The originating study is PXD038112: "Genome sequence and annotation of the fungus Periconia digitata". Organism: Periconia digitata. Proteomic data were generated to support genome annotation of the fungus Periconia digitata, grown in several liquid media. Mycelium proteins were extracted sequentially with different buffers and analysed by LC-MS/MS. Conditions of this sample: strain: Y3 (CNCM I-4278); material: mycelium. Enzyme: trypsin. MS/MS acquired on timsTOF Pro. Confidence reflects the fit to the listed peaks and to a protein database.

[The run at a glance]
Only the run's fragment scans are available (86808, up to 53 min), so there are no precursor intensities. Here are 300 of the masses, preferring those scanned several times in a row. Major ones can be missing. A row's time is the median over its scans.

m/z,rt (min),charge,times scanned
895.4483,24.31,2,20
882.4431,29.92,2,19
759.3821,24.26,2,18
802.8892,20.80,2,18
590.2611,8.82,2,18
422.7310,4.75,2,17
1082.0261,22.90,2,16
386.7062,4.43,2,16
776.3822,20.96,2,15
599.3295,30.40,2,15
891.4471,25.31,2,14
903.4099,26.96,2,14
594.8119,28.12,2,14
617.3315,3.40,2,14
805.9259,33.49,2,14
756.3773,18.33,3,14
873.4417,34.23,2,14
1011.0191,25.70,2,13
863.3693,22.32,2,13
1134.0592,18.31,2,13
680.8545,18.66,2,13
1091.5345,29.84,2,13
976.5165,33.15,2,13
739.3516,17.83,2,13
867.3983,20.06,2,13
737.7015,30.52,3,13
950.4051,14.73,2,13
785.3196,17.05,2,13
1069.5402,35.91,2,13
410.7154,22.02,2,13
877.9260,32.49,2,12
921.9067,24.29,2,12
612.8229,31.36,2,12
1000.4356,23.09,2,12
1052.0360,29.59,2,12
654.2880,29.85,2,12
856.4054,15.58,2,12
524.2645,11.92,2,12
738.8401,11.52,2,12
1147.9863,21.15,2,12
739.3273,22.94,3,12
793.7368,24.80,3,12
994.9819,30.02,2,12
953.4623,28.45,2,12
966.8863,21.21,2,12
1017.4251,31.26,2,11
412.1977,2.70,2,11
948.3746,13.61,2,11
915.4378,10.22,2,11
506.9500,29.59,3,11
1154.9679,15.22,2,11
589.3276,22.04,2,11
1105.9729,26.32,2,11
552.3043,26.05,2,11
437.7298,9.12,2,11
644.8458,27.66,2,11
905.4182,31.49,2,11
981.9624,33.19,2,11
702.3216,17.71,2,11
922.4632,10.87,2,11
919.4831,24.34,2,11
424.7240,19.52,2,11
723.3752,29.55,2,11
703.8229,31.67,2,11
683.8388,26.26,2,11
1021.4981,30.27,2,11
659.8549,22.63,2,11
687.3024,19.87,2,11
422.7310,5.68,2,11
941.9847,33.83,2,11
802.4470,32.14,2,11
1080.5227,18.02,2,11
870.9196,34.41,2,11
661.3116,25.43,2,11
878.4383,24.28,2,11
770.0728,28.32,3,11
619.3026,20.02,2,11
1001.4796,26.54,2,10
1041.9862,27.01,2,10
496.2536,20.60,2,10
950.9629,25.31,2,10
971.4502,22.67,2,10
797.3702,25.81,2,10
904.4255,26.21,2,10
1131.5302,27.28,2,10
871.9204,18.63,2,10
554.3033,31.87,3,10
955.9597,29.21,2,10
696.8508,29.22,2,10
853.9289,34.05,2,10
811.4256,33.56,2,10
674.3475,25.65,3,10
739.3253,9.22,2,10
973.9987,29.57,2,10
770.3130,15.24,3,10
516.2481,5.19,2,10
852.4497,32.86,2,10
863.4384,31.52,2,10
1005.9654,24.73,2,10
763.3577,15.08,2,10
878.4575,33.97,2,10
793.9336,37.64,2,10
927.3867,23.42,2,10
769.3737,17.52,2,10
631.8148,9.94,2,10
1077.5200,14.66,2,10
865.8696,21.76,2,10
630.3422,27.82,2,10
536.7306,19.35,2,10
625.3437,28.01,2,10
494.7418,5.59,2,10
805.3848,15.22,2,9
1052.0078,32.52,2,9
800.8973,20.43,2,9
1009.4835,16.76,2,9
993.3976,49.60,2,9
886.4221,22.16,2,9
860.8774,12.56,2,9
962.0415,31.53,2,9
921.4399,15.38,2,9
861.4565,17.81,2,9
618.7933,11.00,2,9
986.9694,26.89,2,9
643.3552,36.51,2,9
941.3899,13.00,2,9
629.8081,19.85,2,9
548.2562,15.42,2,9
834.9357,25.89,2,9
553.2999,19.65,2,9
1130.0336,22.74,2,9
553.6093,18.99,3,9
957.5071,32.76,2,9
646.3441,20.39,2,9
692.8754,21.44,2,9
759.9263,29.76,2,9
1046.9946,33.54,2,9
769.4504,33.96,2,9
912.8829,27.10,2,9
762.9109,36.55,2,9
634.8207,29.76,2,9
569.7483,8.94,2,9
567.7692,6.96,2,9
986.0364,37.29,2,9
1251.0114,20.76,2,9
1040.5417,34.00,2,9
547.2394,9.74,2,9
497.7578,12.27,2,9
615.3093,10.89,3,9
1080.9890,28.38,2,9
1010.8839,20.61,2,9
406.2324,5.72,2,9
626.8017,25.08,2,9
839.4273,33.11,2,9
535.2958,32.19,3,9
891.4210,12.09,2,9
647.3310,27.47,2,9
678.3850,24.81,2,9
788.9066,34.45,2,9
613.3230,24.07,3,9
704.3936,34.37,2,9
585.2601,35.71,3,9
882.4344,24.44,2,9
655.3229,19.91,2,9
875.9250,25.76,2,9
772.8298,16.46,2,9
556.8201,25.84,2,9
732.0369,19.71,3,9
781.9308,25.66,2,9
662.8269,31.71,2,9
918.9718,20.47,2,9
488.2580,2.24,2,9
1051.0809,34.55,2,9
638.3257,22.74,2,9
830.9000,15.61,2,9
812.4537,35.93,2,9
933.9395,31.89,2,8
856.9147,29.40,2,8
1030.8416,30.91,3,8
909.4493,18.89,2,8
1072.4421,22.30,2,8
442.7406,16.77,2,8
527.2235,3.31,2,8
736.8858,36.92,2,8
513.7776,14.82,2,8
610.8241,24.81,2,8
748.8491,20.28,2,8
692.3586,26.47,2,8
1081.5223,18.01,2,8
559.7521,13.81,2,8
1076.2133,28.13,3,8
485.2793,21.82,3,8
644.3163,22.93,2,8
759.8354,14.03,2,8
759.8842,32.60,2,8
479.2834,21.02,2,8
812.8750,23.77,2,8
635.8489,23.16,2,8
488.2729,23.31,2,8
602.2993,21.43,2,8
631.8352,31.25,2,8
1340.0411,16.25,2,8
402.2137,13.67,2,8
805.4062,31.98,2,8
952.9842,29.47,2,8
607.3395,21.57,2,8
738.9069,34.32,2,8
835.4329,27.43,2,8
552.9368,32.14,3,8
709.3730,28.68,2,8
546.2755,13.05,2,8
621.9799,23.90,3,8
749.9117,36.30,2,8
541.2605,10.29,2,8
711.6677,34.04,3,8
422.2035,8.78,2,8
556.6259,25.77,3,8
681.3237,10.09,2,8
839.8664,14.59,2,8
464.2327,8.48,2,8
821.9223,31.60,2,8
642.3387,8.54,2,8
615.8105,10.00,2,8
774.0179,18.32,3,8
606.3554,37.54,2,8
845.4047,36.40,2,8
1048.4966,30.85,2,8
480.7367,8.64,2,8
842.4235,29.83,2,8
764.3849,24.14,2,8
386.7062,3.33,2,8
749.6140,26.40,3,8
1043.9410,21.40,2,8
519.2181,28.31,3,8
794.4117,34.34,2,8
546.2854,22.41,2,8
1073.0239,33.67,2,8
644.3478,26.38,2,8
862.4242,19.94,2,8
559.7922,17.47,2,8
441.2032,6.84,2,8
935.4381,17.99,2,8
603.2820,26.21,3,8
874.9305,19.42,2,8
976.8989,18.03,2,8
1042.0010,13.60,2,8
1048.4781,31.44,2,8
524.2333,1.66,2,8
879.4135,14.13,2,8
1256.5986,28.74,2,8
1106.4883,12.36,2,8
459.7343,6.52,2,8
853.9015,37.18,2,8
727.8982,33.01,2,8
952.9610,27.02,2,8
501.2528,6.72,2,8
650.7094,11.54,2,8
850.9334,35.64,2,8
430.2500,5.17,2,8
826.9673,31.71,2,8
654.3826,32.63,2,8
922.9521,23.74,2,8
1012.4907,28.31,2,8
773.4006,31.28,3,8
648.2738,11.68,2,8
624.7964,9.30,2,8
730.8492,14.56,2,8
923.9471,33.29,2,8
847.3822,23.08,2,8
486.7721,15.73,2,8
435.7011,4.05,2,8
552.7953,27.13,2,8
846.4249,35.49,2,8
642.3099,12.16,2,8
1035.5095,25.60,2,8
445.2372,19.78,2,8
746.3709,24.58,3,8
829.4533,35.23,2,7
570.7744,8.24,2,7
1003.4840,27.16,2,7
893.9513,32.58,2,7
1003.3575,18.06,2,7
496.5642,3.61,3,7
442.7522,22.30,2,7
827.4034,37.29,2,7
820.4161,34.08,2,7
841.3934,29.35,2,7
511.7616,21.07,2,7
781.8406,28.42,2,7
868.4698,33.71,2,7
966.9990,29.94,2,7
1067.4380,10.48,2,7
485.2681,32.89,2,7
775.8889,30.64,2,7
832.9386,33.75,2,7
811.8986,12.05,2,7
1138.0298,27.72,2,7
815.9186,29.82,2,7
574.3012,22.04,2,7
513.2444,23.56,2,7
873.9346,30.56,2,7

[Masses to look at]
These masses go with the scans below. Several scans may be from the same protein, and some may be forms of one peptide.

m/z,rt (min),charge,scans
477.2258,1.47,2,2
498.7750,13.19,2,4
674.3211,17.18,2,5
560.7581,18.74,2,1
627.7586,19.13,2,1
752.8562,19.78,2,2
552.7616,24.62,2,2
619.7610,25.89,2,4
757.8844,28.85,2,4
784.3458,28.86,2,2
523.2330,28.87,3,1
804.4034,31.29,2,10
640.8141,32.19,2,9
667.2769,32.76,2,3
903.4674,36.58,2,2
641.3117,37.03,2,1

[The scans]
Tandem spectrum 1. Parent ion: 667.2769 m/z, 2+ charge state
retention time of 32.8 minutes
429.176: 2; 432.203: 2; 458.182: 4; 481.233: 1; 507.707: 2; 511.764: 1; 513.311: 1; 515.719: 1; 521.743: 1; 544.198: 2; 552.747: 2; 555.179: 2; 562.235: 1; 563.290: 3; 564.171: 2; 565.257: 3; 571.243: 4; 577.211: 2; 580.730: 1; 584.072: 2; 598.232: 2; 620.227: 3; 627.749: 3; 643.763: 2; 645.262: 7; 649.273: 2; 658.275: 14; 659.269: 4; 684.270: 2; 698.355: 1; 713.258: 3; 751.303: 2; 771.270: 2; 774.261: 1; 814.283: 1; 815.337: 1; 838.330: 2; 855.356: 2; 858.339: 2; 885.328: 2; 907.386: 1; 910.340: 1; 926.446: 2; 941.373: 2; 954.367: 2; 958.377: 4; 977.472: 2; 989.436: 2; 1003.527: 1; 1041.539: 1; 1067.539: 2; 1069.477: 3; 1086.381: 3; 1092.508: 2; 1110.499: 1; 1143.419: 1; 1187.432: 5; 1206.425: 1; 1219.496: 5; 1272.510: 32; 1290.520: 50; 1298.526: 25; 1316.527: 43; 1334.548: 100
Ranked matches:
  NDDILFLSDTK and an iron(III) ion in place of three protons (+52.911 Da), position not fixed by the fragments, probability 40%
  none of these, probability 60%
From: Thioredoxin peroxidase (PDIGIT_LOCUS1336, A0A9W4XE21), if the peptide is right
Labelled peaks:
b4	458.182
y9 2+	552.747
precursor-H2O 2+	658.275
y7-H2O	858.339
y8	989.436
b9	1086.381
b10	1187.432
y10	1219.496

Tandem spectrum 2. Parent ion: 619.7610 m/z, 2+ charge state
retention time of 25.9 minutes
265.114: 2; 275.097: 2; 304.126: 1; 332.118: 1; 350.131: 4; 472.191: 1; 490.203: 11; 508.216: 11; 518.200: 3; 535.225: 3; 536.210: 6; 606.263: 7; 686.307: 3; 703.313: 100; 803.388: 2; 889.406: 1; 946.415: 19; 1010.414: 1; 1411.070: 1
Ranked matches:
  EYGWPAGMGDR, probability 99%
From: Thioredoxin peroxidase (PDIGIT_LOCUS1336, A0A9W4XE21)
Labelled peaks:
a2	265.114
b2-H2O	275.097
b3-H2O	332.118
b3	350.131
a4	508.216
b4-H2O	518.200
y5	535.225
b4	536.210
y6	606.263
y7	703.313
y9	946.415

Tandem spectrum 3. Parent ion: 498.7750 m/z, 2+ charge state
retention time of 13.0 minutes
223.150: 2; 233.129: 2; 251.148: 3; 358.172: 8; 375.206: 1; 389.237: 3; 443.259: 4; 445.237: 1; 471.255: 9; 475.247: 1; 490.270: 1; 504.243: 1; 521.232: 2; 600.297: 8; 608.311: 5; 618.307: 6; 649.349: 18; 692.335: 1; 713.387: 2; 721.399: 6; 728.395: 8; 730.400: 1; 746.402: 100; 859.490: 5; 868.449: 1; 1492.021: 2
Ranked matches:
  HLPPYIEK, probability 99%
From: Thioredoxin peroxidase (PDIGIT_LOCUS1336, A0A9W4XE21)
Labelled peaks:
a2	223.150
b2	251.148
int PPY	358.172
y3	389.237
int LPPY	471.255
int PPYIE	600.297
b5	608.311
y5	649.349
b6	721.399
y6-H2O	728.395
y6	746.402
y7	859.490

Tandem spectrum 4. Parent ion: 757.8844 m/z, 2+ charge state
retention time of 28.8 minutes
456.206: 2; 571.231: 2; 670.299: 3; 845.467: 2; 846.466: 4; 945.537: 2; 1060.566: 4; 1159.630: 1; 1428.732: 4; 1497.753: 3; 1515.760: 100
Ranked matches:
  SPGDVDVSGAEAVLAK, probability 60%
  none of these, probability 40%
From: Thioredoxin peroxidase (PDIGIT_LOCUS1336, A0A9W4XE21), if the peptide is right
Labelled peaks:
b5	456.206
b6	571.231
b7	670.299
y9	845.467

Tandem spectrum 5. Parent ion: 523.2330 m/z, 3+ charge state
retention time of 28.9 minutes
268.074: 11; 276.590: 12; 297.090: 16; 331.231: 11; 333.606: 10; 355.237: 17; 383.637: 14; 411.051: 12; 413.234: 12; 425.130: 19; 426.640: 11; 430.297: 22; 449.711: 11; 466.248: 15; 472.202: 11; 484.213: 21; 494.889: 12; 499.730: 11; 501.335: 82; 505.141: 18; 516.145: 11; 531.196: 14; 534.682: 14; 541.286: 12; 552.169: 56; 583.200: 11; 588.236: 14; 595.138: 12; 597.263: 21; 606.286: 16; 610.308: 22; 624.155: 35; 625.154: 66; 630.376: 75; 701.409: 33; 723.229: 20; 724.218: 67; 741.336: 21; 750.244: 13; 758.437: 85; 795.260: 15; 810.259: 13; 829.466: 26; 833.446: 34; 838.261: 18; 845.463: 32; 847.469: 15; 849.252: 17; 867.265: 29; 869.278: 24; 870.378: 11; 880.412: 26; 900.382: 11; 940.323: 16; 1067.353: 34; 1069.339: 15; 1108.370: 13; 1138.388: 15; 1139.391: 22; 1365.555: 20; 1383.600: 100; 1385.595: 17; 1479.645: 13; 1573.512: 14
Ranked matches:
  SPGDVDVSGAEAVLAK plus an iron(III) ion in place of three protons (+52.911 Da), site not determined, probability 90%
From: Thioredoxin peroxidase (PDIGIT_LOCUS1336, A0A9W4XE21)
Labelled peaks:
y3	331.231
int EAVL	413.234
y4	430.297
y5	501.335
y12-H2O 2+	597.263
y12 2+	606.286
b6	624.155
y6	630.376
y7	701.409
b7	723.229
y8	758.437
b8	810.259
y9	845.463
b9-H2O	849.252
b9	867.265
b11	1067.353
b12	1138.388
y14	1383.600

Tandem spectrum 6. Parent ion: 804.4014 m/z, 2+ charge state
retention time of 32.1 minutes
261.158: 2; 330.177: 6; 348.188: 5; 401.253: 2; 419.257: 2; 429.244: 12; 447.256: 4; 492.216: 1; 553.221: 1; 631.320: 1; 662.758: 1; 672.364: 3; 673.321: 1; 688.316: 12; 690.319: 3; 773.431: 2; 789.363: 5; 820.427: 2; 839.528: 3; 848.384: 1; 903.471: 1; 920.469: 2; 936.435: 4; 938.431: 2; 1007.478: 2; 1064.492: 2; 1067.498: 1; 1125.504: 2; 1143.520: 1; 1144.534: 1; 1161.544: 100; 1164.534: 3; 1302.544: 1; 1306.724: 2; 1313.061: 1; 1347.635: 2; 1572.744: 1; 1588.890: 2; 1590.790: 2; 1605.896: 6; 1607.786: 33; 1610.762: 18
Ranked matches:
  LFSVPGAFTPGC[Carbamidomethyl]QAR, probability 99%
From: Thioredoxin peroxidase (PDIGIT_LOCUS1336, A0A9W4XE21)
Labelled peaks:
b2	261.158
b3-H2O	330.177
b3	348.188
b4-H2O	429.244
b4	447.256
b7	672.364
y6	688.316
y7	789.363
b9	920.469
y8	936.435
y9	1007.478
y10	1064.492
y11-H2O	1143.520
y11-NH3	1144.534
y11	1161.544
y13	1347.635
precursor	1607.786

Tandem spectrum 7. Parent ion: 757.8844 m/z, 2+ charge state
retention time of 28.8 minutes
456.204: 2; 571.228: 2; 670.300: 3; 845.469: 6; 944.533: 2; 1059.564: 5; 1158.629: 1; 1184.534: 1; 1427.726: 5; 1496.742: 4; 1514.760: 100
Against scan 5, this peptide measures about 52.92 Da lighter. Recurring here: scan 5's y9. Shifted by that mass: that scan's b6 to 571.228, b7 to 670.300.
Ranked matches:
  SPGDVDVSGAEAVLAK, probability 90%
From: Thioredoxin peroxidase (PDIGIT_LOCUS1336, A0A9W4XE21)
Labelled peaks:
b5	456.204
b6	571.228
b7	670.300
y9	845.469
y10	944.533
y11	1059.564
y12	1158.629
b13	1184.534
y15	1427.726
precursor	1514.760

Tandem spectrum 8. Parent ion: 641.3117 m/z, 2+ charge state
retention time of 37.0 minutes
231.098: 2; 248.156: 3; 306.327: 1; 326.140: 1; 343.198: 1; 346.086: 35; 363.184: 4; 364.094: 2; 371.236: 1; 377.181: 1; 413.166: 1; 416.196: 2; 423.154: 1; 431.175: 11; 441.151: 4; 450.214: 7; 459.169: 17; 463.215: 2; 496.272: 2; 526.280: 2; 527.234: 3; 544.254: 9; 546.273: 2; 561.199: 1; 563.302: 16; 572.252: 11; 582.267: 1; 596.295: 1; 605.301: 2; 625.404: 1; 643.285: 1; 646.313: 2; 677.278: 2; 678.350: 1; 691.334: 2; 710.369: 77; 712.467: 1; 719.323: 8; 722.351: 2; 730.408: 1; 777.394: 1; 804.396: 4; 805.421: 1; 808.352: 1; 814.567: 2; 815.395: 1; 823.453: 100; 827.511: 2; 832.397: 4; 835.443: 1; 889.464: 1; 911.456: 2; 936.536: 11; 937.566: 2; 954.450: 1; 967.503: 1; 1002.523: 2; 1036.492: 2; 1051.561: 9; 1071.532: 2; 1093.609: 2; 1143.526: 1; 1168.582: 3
Ranked matches:
  N[Deamidated]DDILFLSDTK, probability 99%
From: Thioredoxin peroxidase (PDIGIT_LOCUS1336, A0A9W4XE21)
Labelled peaks:
y2	248.156
b3	346.086
y3	363.184
a4	431.175
b4-H2O	441.151
y4	450.214
b4	459.169
int FLSD	463.215
y9 2+	526.280
a5	544.254
y5-NH3	546.273
y5	563.302
b5	572.252
y6	710.369
b6	719.323
y7	823.453
b7	832.397
y8	936.536
y9	1051.561

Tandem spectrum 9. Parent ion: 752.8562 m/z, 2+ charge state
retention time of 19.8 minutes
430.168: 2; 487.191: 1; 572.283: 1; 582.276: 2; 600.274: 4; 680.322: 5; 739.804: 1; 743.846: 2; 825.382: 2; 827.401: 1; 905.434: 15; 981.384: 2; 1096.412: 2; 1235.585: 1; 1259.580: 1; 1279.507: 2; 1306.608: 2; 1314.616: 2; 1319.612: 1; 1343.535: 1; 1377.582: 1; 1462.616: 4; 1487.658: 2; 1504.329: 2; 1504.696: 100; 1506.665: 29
Ranked matches:
  PTAC[Carbamidomethyl]GLPQPYDASK, probability 90%
From: Thioredoxin peroxidase (PDIGIT_LOCUS1336, A0A9W4XE21)
Labelled peaks:
b4	430.168
b5	487.191
a6	572.283
b6-H2O	582.276
b6	600.274
y6	680.322
precursor-H2O 2+	743.846
b8	825.382
y8	905.434
y11	1235.585
y12	1306.608
precursor	1504.696

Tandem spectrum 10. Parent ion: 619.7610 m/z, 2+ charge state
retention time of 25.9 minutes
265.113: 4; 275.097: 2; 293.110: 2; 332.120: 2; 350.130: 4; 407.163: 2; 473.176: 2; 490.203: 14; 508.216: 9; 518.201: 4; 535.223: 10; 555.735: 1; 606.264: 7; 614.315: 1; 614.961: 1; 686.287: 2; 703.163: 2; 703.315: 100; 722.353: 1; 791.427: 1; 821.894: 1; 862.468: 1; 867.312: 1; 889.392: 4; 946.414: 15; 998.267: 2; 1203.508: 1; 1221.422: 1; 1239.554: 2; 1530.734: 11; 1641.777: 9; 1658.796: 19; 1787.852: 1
Same precursor as scan 2 and at about the same time. The peaks in common include that scan's b3, y5, y6, y7 and y9.
Ranked matches:
  EYGWPAGMGDR, probability 99%
From: Thioredoxin peroxidase (PDIGIT_LOCUS1336, A0A9W4XE21)
Labelled peaks:
a2	265.113
b2-H2O	275.097
b2	293.110
b3-H2O	332.120
b3	350.130
b4-H2O	518.201
y5	535.223
y6	606.264
b6-H2O	686.287
y7	703.315
y8	889.392
y9	946.414
Likely also present: AEQSDTEHVAMVSDLVK, 3+, precursor 620.30. Ions: y7 791.427, y8 862.468, y14 1530.734, y15 1658.796

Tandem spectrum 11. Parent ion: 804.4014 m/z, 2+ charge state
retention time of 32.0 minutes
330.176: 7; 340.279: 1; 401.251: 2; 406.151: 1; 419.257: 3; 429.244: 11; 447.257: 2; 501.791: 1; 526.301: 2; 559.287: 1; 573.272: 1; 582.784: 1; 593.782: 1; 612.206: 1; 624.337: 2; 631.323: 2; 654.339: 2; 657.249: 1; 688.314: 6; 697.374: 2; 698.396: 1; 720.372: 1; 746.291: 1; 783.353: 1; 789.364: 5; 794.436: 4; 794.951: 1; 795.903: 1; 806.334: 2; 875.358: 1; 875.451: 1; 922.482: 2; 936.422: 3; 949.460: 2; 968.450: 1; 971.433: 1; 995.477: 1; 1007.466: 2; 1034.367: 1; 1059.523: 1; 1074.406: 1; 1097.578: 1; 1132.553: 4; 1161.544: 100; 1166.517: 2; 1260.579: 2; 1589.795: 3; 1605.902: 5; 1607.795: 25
The same precursor as scan 6 and at about the same time. The peaks in common include scan 6's b4, y6, y7, y8, y9 and y11.
Ranked matches:
  LFSVPGAFTPGC[Carbamidomethyl]QAR, probability 90%
From: Thioredoxin peroxidase (PDIGIT_LOCUS1336, A0A9W4XE21)
Labelled peaks:
b3-H2O	330.176
b4-H2O	429.244
b4	447.257
b5-H2O	526.301
y6	688.314
y7	789.364
y8	936.422
y9	1007.466
y11	1161.544
precursor	1607.795

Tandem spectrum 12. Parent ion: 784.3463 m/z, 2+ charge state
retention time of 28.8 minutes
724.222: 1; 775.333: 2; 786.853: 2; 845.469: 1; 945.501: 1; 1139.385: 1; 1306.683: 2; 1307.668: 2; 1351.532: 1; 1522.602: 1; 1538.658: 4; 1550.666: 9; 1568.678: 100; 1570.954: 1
Ranked matches:
  SPGDVDVSGAEAVLAK and an iron(III) ion in place of three protons (+52.911 Da), position not fixed by the fragments, probability 40%
  none of these, probability 60%
From: Thioredoxin peroxidase (PDIGIT_LOCUS1336, A0A9W4XE21), if the peptide is right
Labelled peaks:
precursor-H2O 2+	775.333
y9	845.469

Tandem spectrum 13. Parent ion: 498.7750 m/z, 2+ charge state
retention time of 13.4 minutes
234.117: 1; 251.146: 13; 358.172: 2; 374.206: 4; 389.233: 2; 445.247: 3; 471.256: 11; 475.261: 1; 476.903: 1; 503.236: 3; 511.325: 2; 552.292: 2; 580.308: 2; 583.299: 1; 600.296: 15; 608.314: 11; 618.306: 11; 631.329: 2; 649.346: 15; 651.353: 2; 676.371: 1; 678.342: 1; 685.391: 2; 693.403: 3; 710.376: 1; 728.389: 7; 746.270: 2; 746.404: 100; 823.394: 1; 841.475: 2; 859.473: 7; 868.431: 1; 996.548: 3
Same precursor as scan 3 and at about the same time. The peaks in common include scan 3's b2, b5, y3, y5, y6 and y7.
Ranked matches:
  HLPPYIEK, probability 99%
From: Thioredoxin peroxidase (PDIGIT_LOCUS1336, A0A9W4XE21)
Labelled peaks:
b2	251.146
int PPY	358.172
y3	389.233
b4	445.247
int LPPY	471.256
y4	552.292
int PPYIE	600.296
b5	608.314
y5-H2O	631.329
y5	649.346
y6-H2O	728.389
y6	746.404
y7-H2O	841.475
y7	859.473

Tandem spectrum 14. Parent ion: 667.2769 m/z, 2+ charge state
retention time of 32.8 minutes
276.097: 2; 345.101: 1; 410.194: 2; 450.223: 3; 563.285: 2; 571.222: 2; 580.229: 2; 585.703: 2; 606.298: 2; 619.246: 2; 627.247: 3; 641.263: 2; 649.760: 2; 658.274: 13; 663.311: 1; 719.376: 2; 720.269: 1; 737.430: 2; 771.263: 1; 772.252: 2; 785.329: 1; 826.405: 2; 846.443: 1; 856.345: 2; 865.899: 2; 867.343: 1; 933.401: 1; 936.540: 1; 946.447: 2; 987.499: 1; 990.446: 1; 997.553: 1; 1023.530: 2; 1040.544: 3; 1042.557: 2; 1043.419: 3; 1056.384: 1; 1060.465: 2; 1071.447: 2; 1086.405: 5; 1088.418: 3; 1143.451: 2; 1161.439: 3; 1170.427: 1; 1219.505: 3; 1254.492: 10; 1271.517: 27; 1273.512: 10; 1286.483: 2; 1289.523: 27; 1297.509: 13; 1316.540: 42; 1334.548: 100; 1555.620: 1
Ranked matches:
  NDDILFLSDTK plus an iron(III) ion in place of three protons (+52.911 Da), site not determined, probability 40%
  none of these, probability 60%
From: Thioredoxin peroxidase (PDIGIT_LOCUS1336, A0A9W4XE21), if the peptide is right
Labelled peaks:
y4	450.223
precursor-H2O 2+	658.274
b6	771.263
y8	936.540
b9	1086.405
b10-NH3	1170.427
y10	1219.505

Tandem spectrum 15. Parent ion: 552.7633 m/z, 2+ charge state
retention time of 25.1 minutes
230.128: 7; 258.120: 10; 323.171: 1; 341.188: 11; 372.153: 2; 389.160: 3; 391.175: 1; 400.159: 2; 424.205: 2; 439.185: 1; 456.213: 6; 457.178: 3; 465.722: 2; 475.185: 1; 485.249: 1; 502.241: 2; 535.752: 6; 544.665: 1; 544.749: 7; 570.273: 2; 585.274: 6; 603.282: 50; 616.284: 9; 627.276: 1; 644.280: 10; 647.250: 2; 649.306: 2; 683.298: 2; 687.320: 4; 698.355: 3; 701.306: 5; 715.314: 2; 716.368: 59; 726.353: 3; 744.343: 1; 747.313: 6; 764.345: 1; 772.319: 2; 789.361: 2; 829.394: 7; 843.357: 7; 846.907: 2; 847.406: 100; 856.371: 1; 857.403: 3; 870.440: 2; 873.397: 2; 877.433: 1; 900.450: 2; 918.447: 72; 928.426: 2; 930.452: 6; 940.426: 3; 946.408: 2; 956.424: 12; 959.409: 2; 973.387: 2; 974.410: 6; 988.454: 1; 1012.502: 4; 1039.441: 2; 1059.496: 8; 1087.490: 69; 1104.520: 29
Ranked matches:
  WAMIFDHGK, probability 99%
From: Thioredoxin peroxidase (PDIGIT_LOCUS1336, A0A9W4XE21)
Labelled peaks:
a2	230.128
b2	258.120
y3	341.188
b3	389.160
int FDH	400.159
y7 2+	424.205
y4-NH3	439.185
y4	456.213
int FDHG	457.178
b4	502.241
y5-H2O	585.274
y5	603.282
b5	649.306
y6-H2O	698.355
y6	716.368
b6	764.345
y7-H2O	829.394
y7	847.406
y8	918.447
precursor	1104.520

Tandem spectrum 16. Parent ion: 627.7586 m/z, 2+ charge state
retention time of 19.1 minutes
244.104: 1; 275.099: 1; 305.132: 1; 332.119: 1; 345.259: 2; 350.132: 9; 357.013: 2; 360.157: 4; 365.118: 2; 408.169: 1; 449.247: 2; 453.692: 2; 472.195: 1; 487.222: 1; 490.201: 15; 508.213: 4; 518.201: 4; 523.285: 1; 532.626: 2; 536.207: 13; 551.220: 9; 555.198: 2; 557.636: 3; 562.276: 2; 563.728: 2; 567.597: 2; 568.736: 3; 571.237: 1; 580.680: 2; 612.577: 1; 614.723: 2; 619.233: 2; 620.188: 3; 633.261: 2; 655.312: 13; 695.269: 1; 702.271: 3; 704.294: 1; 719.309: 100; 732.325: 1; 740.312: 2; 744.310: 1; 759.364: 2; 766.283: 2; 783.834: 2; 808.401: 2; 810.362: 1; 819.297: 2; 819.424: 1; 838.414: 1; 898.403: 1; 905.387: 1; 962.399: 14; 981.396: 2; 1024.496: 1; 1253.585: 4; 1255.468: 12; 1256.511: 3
Against scan 2, the neutral mass is about 16.00 Da heavier. Recurring here: that scan's b3 and b4. Shifted by that mass: scan 2's y5 to 551.220, y7 to 719.309, y9 to 962.399.
Ranked matches:
  EYGWPAGM[Oxidation]GDR, probability 99%
From: Thioredoxin peroxidase (PDIGIT_LOCUS1336, A0A9W4XE21)
Labelled peaks:
int GW	244.104
b2-H2O	275.099
b3-H2O	332.119
b3	350.132
y7 2+	360.157
y5-CH4SO	487.222
a4	508.213
b4-H2O	518.201
b4	536.207
y5	551.220
b5	633.261
y7-CH4SO	655.312
b6	704.294
y7	719.309
y9-CH4SO	898.403
y8	905.387
y9	962.399

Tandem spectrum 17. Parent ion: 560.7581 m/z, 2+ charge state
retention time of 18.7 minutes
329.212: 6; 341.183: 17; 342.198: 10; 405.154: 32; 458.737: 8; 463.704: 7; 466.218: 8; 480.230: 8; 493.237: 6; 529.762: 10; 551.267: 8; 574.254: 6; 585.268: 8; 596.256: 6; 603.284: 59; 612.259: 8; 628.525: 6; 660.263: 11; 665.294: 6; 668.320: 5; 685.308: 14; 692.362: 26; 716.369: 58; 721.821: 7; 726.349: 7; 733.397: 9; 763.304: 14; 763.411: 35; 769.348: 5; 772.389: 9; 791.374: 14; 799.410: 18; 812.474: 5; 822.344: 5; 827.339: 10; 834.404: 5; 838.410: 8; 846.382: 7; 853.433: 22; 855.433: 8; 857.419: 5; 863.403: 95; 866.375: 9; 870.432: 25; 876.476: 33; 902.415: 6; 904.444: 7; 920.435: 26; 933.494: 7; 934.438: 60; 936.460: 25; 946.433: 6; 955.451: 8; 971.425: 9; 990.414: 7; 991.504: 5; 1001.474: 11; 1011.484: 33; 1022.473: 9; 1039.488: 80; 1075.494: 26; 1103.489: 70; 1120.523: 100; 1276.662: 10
Relative to scan 15, the neutral mass is about 15.99 Da heavier. Recurring here: that scan's y5 and y6. Shifted by that mass: that scan's b3 to 405.154, y7 to 863.403, y8 to 934.438.
Ranked matches:
  WAM[Oxidation]IFDHGK, probability 95%
From: Thioredoxin peroxidase (PDIGIT_LOCUS1336, A0A9W4XE21)
Labelled peaks:
b3	405.154
y5-H2O	585.268
y5	603.284
y6	716.369
y7-NH3	846.382
y7	863.403
y8	934.438
precursor	1120.523

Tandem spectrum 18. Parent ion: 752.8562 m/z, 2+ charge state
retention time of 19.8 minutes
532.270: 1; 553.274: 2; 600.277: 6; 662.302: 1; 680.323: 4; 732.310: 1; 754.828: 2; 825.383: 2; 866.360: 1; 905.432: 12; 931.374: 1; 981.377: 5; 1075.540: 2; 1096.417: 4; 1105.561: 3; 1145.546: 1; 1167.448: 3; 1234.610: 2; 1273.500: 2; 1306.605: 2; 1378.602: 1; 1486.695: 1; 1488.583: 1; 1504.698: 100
The same precursor as scan 9 and at about the same time. Shared peaks include that scan's b6, b8, y6, y8 and y12.
Ranked matches:
  PTAC[Carbamidomethyl]GLPQPYDASK, probability 85%
  none of these, probability 15%
From: Thioredoxin peroxidase (PDIGIT_LOCUS1336, A0A9W4XE21)
Labelled peaks:
b6	600.277
y6	680.323
b8	825.383
y8	905.432
y10	1075.540
y12	1306.605
precursor	1504.698

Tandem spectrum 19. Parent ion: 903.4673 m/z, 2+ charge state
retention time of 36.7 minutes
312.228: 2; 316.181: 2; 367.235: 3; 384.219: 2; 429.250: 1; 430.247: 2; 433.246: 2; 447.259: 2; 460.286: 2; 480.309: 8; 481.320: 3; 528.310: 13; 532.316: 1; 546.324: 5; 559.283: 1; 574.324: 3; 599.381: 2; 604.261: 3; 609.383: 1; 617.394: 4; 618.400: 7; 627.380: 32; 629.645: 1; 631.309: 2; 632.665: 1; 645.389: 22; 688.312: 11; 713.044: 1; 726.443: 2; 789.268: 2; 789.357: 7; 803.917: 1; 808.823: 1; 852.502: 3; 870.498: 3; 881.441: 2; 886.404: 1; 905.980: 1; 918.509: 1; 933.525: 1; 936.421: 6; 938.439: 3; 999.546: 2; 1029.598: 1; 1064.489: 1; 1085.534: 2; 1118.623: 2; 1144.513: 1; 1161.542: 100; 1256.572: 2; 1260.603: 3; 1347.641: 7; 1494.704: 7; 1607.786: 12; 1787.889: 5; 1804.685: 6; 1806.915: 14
Relative to scan 6, the neutral mass is about 198.13 Da heavier. Shared peaks include that scan's y6, y7, y8, y10, y11 and y13. Moved by the same mass: scan 6's b3 to 546.324 (b5 here), b4 to 645.389 (b6 here), b7 to 870.498 (b9 here), b9 to 1118.623 (b11 here).
Ranked matches:
  VVLFSVPGAFTPGC[Carbamidomethyl]QAR, probability 99%
From: Thioredoxin peroxidase (PDIGIT_LOCUS1336, A0A9W4XE21)
Labelled peaks:
b3	312.228
int VLFS	447.259
b5-H2O	528.310
b5	546.324
a6	617.394
b6-H2O	627.380
b6	645.389
y6	688.312
y7	789.357
b9-H2O	852.502
b9	870.498
y8	936.421
b10-H2O	999.546
y10	1064.489
b11	1118.623
y11-NH3	1144.513
y11	1161.542
y12	1260.603
y13	1347.641
y14	1494.704
y15	1607.786

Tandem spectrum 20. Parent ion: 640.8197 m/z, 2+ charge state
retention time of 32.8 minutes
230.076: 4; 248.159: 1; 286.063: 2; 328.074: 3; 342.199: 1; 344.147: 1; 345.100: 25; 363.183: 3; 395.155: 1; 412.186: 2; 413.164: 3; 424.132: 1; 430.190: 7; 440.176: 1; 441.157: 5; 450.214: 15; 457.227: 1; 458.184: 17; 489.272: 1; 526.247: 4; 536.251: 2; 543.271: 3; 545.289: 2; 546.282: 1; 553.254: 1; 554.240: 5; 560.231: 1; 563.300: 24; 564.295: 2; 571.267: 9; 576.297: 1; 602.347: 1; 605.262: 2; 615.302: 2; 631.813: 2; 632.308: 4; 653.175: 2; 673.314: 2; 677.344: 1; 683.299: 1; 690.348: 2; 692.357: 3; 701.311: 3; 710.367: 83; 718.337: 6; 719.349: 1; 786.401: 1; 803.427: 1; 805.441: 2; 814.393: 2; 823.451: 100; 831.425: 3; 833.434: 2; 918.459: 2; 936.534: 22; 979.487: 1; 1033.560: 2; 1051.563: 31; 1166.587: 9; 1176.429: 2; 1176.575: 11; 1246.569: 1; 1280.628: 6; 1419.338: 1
Compared with scan 8, this peptide measures about 0.98 Da lighter. Shared peaks include that scan's y2, y3, y4, y5, y6, y7, y8 and y9. Shifted by that mass: scan 8's b3 to 345.100, b4 to 458.184, b5 to 571.267, b6 to 718.337, b7 to 831.425.
Ranked matches:
  NDDILFLSDTK, probability 99%
From: Thioredoxin peroxidase (PDIGIT_LOCUS1336, A0A9W4XE21)
Labelled peaks:
b2	230.076
y2	248.159
b3-NH3	328.074
int DIL	342.199
b3	345.100
y3	363.183
a4	430.190
b4-H2O	440.176
b4-NH3	441.157
y4	450.214
int DDIL	457.227
b4	458.184
a5	543.271
y5-H2O	545.289
b5-H2O	553.254
b5-NH3	554.240
y5	563.300
b5	571.267
precursor-H2O 2+	631.813
precursor-NH3 2+	632.308
y6-H2O	692.357
b6-NH3	701.311
y6	710.367
b6	718.337
a7	803.427
y7-H2O	805.441
b7-NH3	814.393
y7	823.451
b7	831.425
b8	918.459
y8	936.534
y9-H2O	1033.560
y9	1051.563
y10	1166.587
precursor	1280.628

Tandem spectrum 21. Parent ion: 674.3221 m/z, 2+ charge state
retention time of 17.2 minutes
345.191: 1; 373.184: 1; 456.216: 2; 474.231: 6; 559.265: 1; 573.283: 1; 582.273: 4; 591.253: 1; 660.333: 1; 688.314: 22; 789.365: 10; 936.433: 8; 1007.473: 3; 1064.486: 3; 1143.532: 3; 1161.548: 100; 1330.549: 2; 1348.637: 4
Relative to scan 6, the neutral mass is about 260.16 Da lighter. Shared peaks include scan 6's y6, y7, y8, y9, y10 and y11.
Ranked matches:
  SVPGAFTPGC[Carbamidomethyl]QAR, probability 99%
From: Thioredoxin peroxidase (PDIGIT_LOCUS1336, A0A9W4XE21)
Labelled peaks:
int PGAF	373.184
int PGAFT	474.231
b7	660.333
y6	688.314
y7	789.365
y8	936.433
y9	1007.473
y10	1064.486
y11-H2O	1143.532
y11	1161.548

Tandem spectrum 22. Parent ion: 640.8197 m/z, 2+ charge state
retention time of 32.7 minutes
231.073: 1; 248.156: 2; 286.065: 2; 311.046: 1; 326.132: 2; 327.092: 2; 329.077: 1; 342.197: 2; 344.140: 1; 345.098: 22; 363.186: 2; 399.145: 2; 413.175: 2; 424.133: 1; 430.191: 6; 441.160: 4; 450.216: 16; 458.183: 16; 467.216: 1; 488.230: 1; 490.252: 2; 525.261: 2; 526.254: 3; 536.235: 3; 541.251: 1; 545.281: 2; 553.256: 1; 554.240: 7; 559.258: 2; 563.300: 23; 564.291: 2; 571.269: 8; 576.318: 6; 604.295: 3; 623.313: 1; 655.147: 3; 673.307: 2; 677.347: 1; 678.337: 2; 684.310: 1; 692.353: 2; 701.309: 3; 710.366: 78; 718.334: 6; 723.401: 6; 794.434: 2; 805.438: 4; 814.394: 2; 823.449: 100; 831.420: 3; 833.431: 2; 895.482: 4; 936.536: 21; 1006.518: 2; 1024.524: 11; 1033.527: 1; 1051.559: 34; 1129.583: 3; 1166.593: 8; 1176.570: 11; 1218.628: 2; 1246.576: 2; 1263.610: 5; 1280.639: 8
The same precursor as scan 20 and at about the same time. Shared peaks include that scan's y3, y4, y5, y6, y7, y8, y9 and y10.
Ranked matches:
  NDDILFLSDTK, probability 99%
From: Thioredoxin peroxidase (PDIGIT_LOCUS1336, A0A9W4XE21)
Labelled peaks:
y2	248.156
b3-H2O	327.092
int DIL	342.197
int DDI	344.140
b3	345.098
y3	363.186
a4	430.191
b4-NH3	441.160
y4	450.216
b4	458.183
y5-H2O	545.281
b5-H2O	553.256
b5-NH3	554.240
y5	563.300
b5	571.269
y6-H2O	692.353
b6-NH3	701.309
y6	710.366
b6	718.334
y7-H2O	805.438
b7-NH3	814.394
y7	823.449
b7	831.420
y8	936.536
y9	1051.559
y10	1166.593

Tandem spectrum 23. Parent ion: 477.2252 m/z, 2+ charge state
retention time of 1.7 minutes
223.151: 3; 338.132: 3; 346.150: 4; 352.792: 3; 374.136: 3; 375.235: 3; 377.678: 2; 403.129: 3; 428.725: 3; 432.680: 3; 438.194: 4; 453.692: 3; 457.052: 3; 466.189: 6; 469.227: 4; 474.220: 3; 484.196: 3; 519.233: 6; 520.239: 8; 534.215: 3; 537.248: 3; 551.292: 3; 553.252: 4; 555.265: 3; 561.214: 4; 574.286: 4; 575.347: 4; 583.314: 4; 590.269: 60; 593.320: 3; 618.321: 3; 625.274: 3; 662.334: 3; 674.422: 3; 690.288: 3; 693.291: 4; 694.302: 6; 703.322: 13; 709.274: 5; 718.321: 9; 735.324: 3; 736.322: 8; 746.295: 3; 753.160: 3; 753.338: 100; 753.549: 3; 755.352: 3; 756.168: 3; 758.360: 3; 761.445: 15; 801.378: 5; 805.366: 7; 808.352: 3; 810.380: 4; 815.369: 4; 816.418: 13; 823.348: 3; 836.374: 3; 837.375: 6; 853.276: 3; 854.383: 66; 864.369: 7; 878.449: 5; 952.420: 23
Ranked matches:
  VTYAENEK, probability 65%
  none of these, probability 35%
From: Thioredoxin peroxidase (PDIGIT_LOCUS1336, A0A9W4XE21), if the peptide is right
Labelled peaks:
y4	519.233
y5	590.269
y6-H2O	735.324
y6-NH3	736.322
y6	753.338
y7-H2O	836.374
y7-NH3	837.375
y7	854.383

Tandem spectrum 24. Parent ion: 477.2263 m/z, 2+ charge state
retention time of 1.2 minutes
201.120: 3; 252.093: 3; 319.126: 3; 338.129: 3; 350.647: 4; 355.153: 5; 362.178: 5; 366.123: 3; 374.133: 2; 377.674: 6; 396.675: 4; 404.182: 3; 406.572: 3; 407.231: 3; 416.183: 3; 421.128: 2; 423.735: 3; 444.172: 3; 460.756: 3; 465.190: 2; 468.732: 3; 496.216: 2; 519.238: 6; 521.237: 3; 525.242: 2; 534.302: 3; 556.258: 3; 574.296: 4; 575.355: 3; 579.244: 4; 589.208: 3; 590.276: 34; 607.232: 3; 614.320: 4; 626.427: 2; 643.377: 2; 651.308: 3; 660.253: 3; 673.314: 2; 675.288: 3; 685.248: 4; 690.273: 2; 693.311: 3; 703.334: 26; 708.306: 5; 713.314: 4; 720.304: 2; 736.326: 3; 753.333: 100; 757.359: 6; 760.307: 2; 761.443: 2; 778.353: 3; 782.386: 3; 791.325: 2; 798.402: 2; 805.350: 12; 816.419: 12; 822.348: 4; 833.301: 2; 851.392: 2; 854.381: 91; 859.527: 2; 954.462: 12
Ranked matches:
  VTYAENEK, probability 55%
  none of these, probability 45%
From: Thioredoxin peroxidase (PDIGIT_LOCUS1336, A0A9W4XE21), if the peptide is right
Labelled peaks:
b2	201.120
int TYAE	465.190
y4	519.238
y5	590.276
y6-NH3	736.326
y6	753.333
y7	854.381

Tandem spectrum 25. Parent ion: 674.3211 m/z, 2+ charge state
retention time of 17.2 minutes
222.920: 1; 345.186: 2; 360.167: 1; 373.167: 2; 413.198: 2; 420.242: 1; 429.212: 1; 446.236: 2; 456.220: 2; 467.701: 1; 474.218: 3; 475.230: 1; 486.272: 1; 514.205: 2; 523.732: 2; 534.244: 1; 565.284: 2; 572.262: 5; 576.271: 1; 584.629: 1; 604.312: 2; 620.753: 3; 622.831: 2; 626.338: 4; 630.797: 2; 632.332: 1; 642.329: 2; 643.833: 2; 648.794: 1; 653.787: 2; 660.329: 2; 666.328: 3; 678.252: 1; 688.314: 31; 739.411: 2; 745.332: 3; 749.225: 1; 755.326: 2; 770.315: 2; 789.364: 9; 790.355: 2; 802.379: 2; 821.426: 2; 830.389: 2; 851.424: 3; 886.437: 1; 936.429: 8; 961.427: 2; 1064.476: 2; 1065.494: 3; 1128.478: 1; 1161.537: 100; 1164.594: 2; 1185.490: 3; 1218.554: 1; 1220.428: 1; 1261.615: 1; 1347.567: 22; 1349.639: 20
The same precursor as scan 21 and at about the same time. Recurring here: scan 21's b7, y6, y7, y8, y10 and y11.
Ranked matches:
  SVPGAFTPGC[Carbamidomethyl]QAR, probability 99%
From: Thioredoxin peroxidase (PDIGIT_LOCUS1336, A0A9W4XE21)
Labelled peaks:
int PGC[Carbamidomethyl]QA	514.205
y4	534.244
y11-H2O 2+	572.262
a7	632.332
b7	660.329
y6	688.314
y7	789.364
y8	936.429
y10	1064.476
y11	1161.537

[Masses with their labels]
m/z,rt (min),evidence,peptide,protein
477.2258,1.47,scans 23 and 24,VTYAENEK (uncertain),"Thioredoxin peroxidase (A0A9W4XE21), if the peptide is right"
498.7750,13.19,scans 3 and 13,HLPPYIEK,Thioredoxin peroxidase (A0A9W4XE21)
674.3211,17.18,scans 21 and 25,SVPGAFTPGC[Carbamidomethyl]QAR,Thioredoxin peroxidase (A0A9W4XE21)
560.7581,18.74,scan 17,WAM[Oxidation]IFDHGK,Thioredoxin peroxidase (A0A9W4XE21)
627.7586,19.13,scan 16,EYGWPAGM[Oxidation]GDR,Thioredoxin peroxidase (A0A9W4XE21)
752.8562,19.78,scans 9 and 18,PTAC[Carbamidomethyl]GLPQPYDASK,Thioredoxin peroxidase (A0A9W4XE21)
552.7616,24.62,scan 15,WAMIFDHGK,Thioredoxin peroxidase (A0A9W4XE21)
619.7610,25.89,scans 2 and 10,EYGWPAGMGDR,Thioredoxin peroxidase (A0A9W4XE21)
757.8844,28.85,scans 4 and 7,SPGDVDVSGAEAVLAK,Thioredoxin peroxidase (A0A9W4XE21)
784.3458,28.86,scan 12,"SPGDVDVSGAEAVLAK plus an iron(III) ion in place of three protons (+52.911 Da), site not determined (only a guess)","Thioredoxin peroxidase (A0A9W4XE21), if the peptide is right"
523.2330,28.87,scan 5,"SPGDVDVSGAEAVLAK, carrying an iron(III) ion in place of three protons (+52.911 Da) at an undetermined site",Thioredoxin peroxidase (A0A9W4XE21)
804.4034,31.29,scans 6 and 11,LFSVPGAFTPGC[Carbamidomethyl]QAR,Thioredoxin peroxidase (A0A9W4XE21)
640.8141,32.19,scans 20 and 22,NDDILFLSDTK,Thioredoxin peroxidase (A0A9W4XE21)
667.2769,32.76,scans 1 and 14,NDDILFLSDTK with an iron(III) ion in place of three protons (+52.911 Da) (unlocalised) (only a guess),"Thioredoxin peroxidase (A0A9W4XE21), if the peptide is right"
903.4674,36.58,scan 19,VVLFSVPGAFTPGC[Carbamidomethyl]QAR,Thioredoxin peroxidase (A0A9W4XE21)
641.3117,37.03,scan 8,N[Deamidated]DDILFLSDTK,Thioredoxin peroxidase (A0A9W4XE21)

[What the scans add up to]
- Scans 2, 3, 5, 6, 7, 8, 9, 10, 11, 13, 15, 16, 17, 18, 19, 20, 21, 22 and 25: 9 peptides of Thioredoxin peroxidase (PDIGIT_LOCUS1336, A0A9W4XE21). These scans cover residues 26-39, 46-70, 104-114, 120-130, 134-142 and 151-166 of its 167 residues. Scans 1, 4, 12, 14, 23 and 24 may belong here too.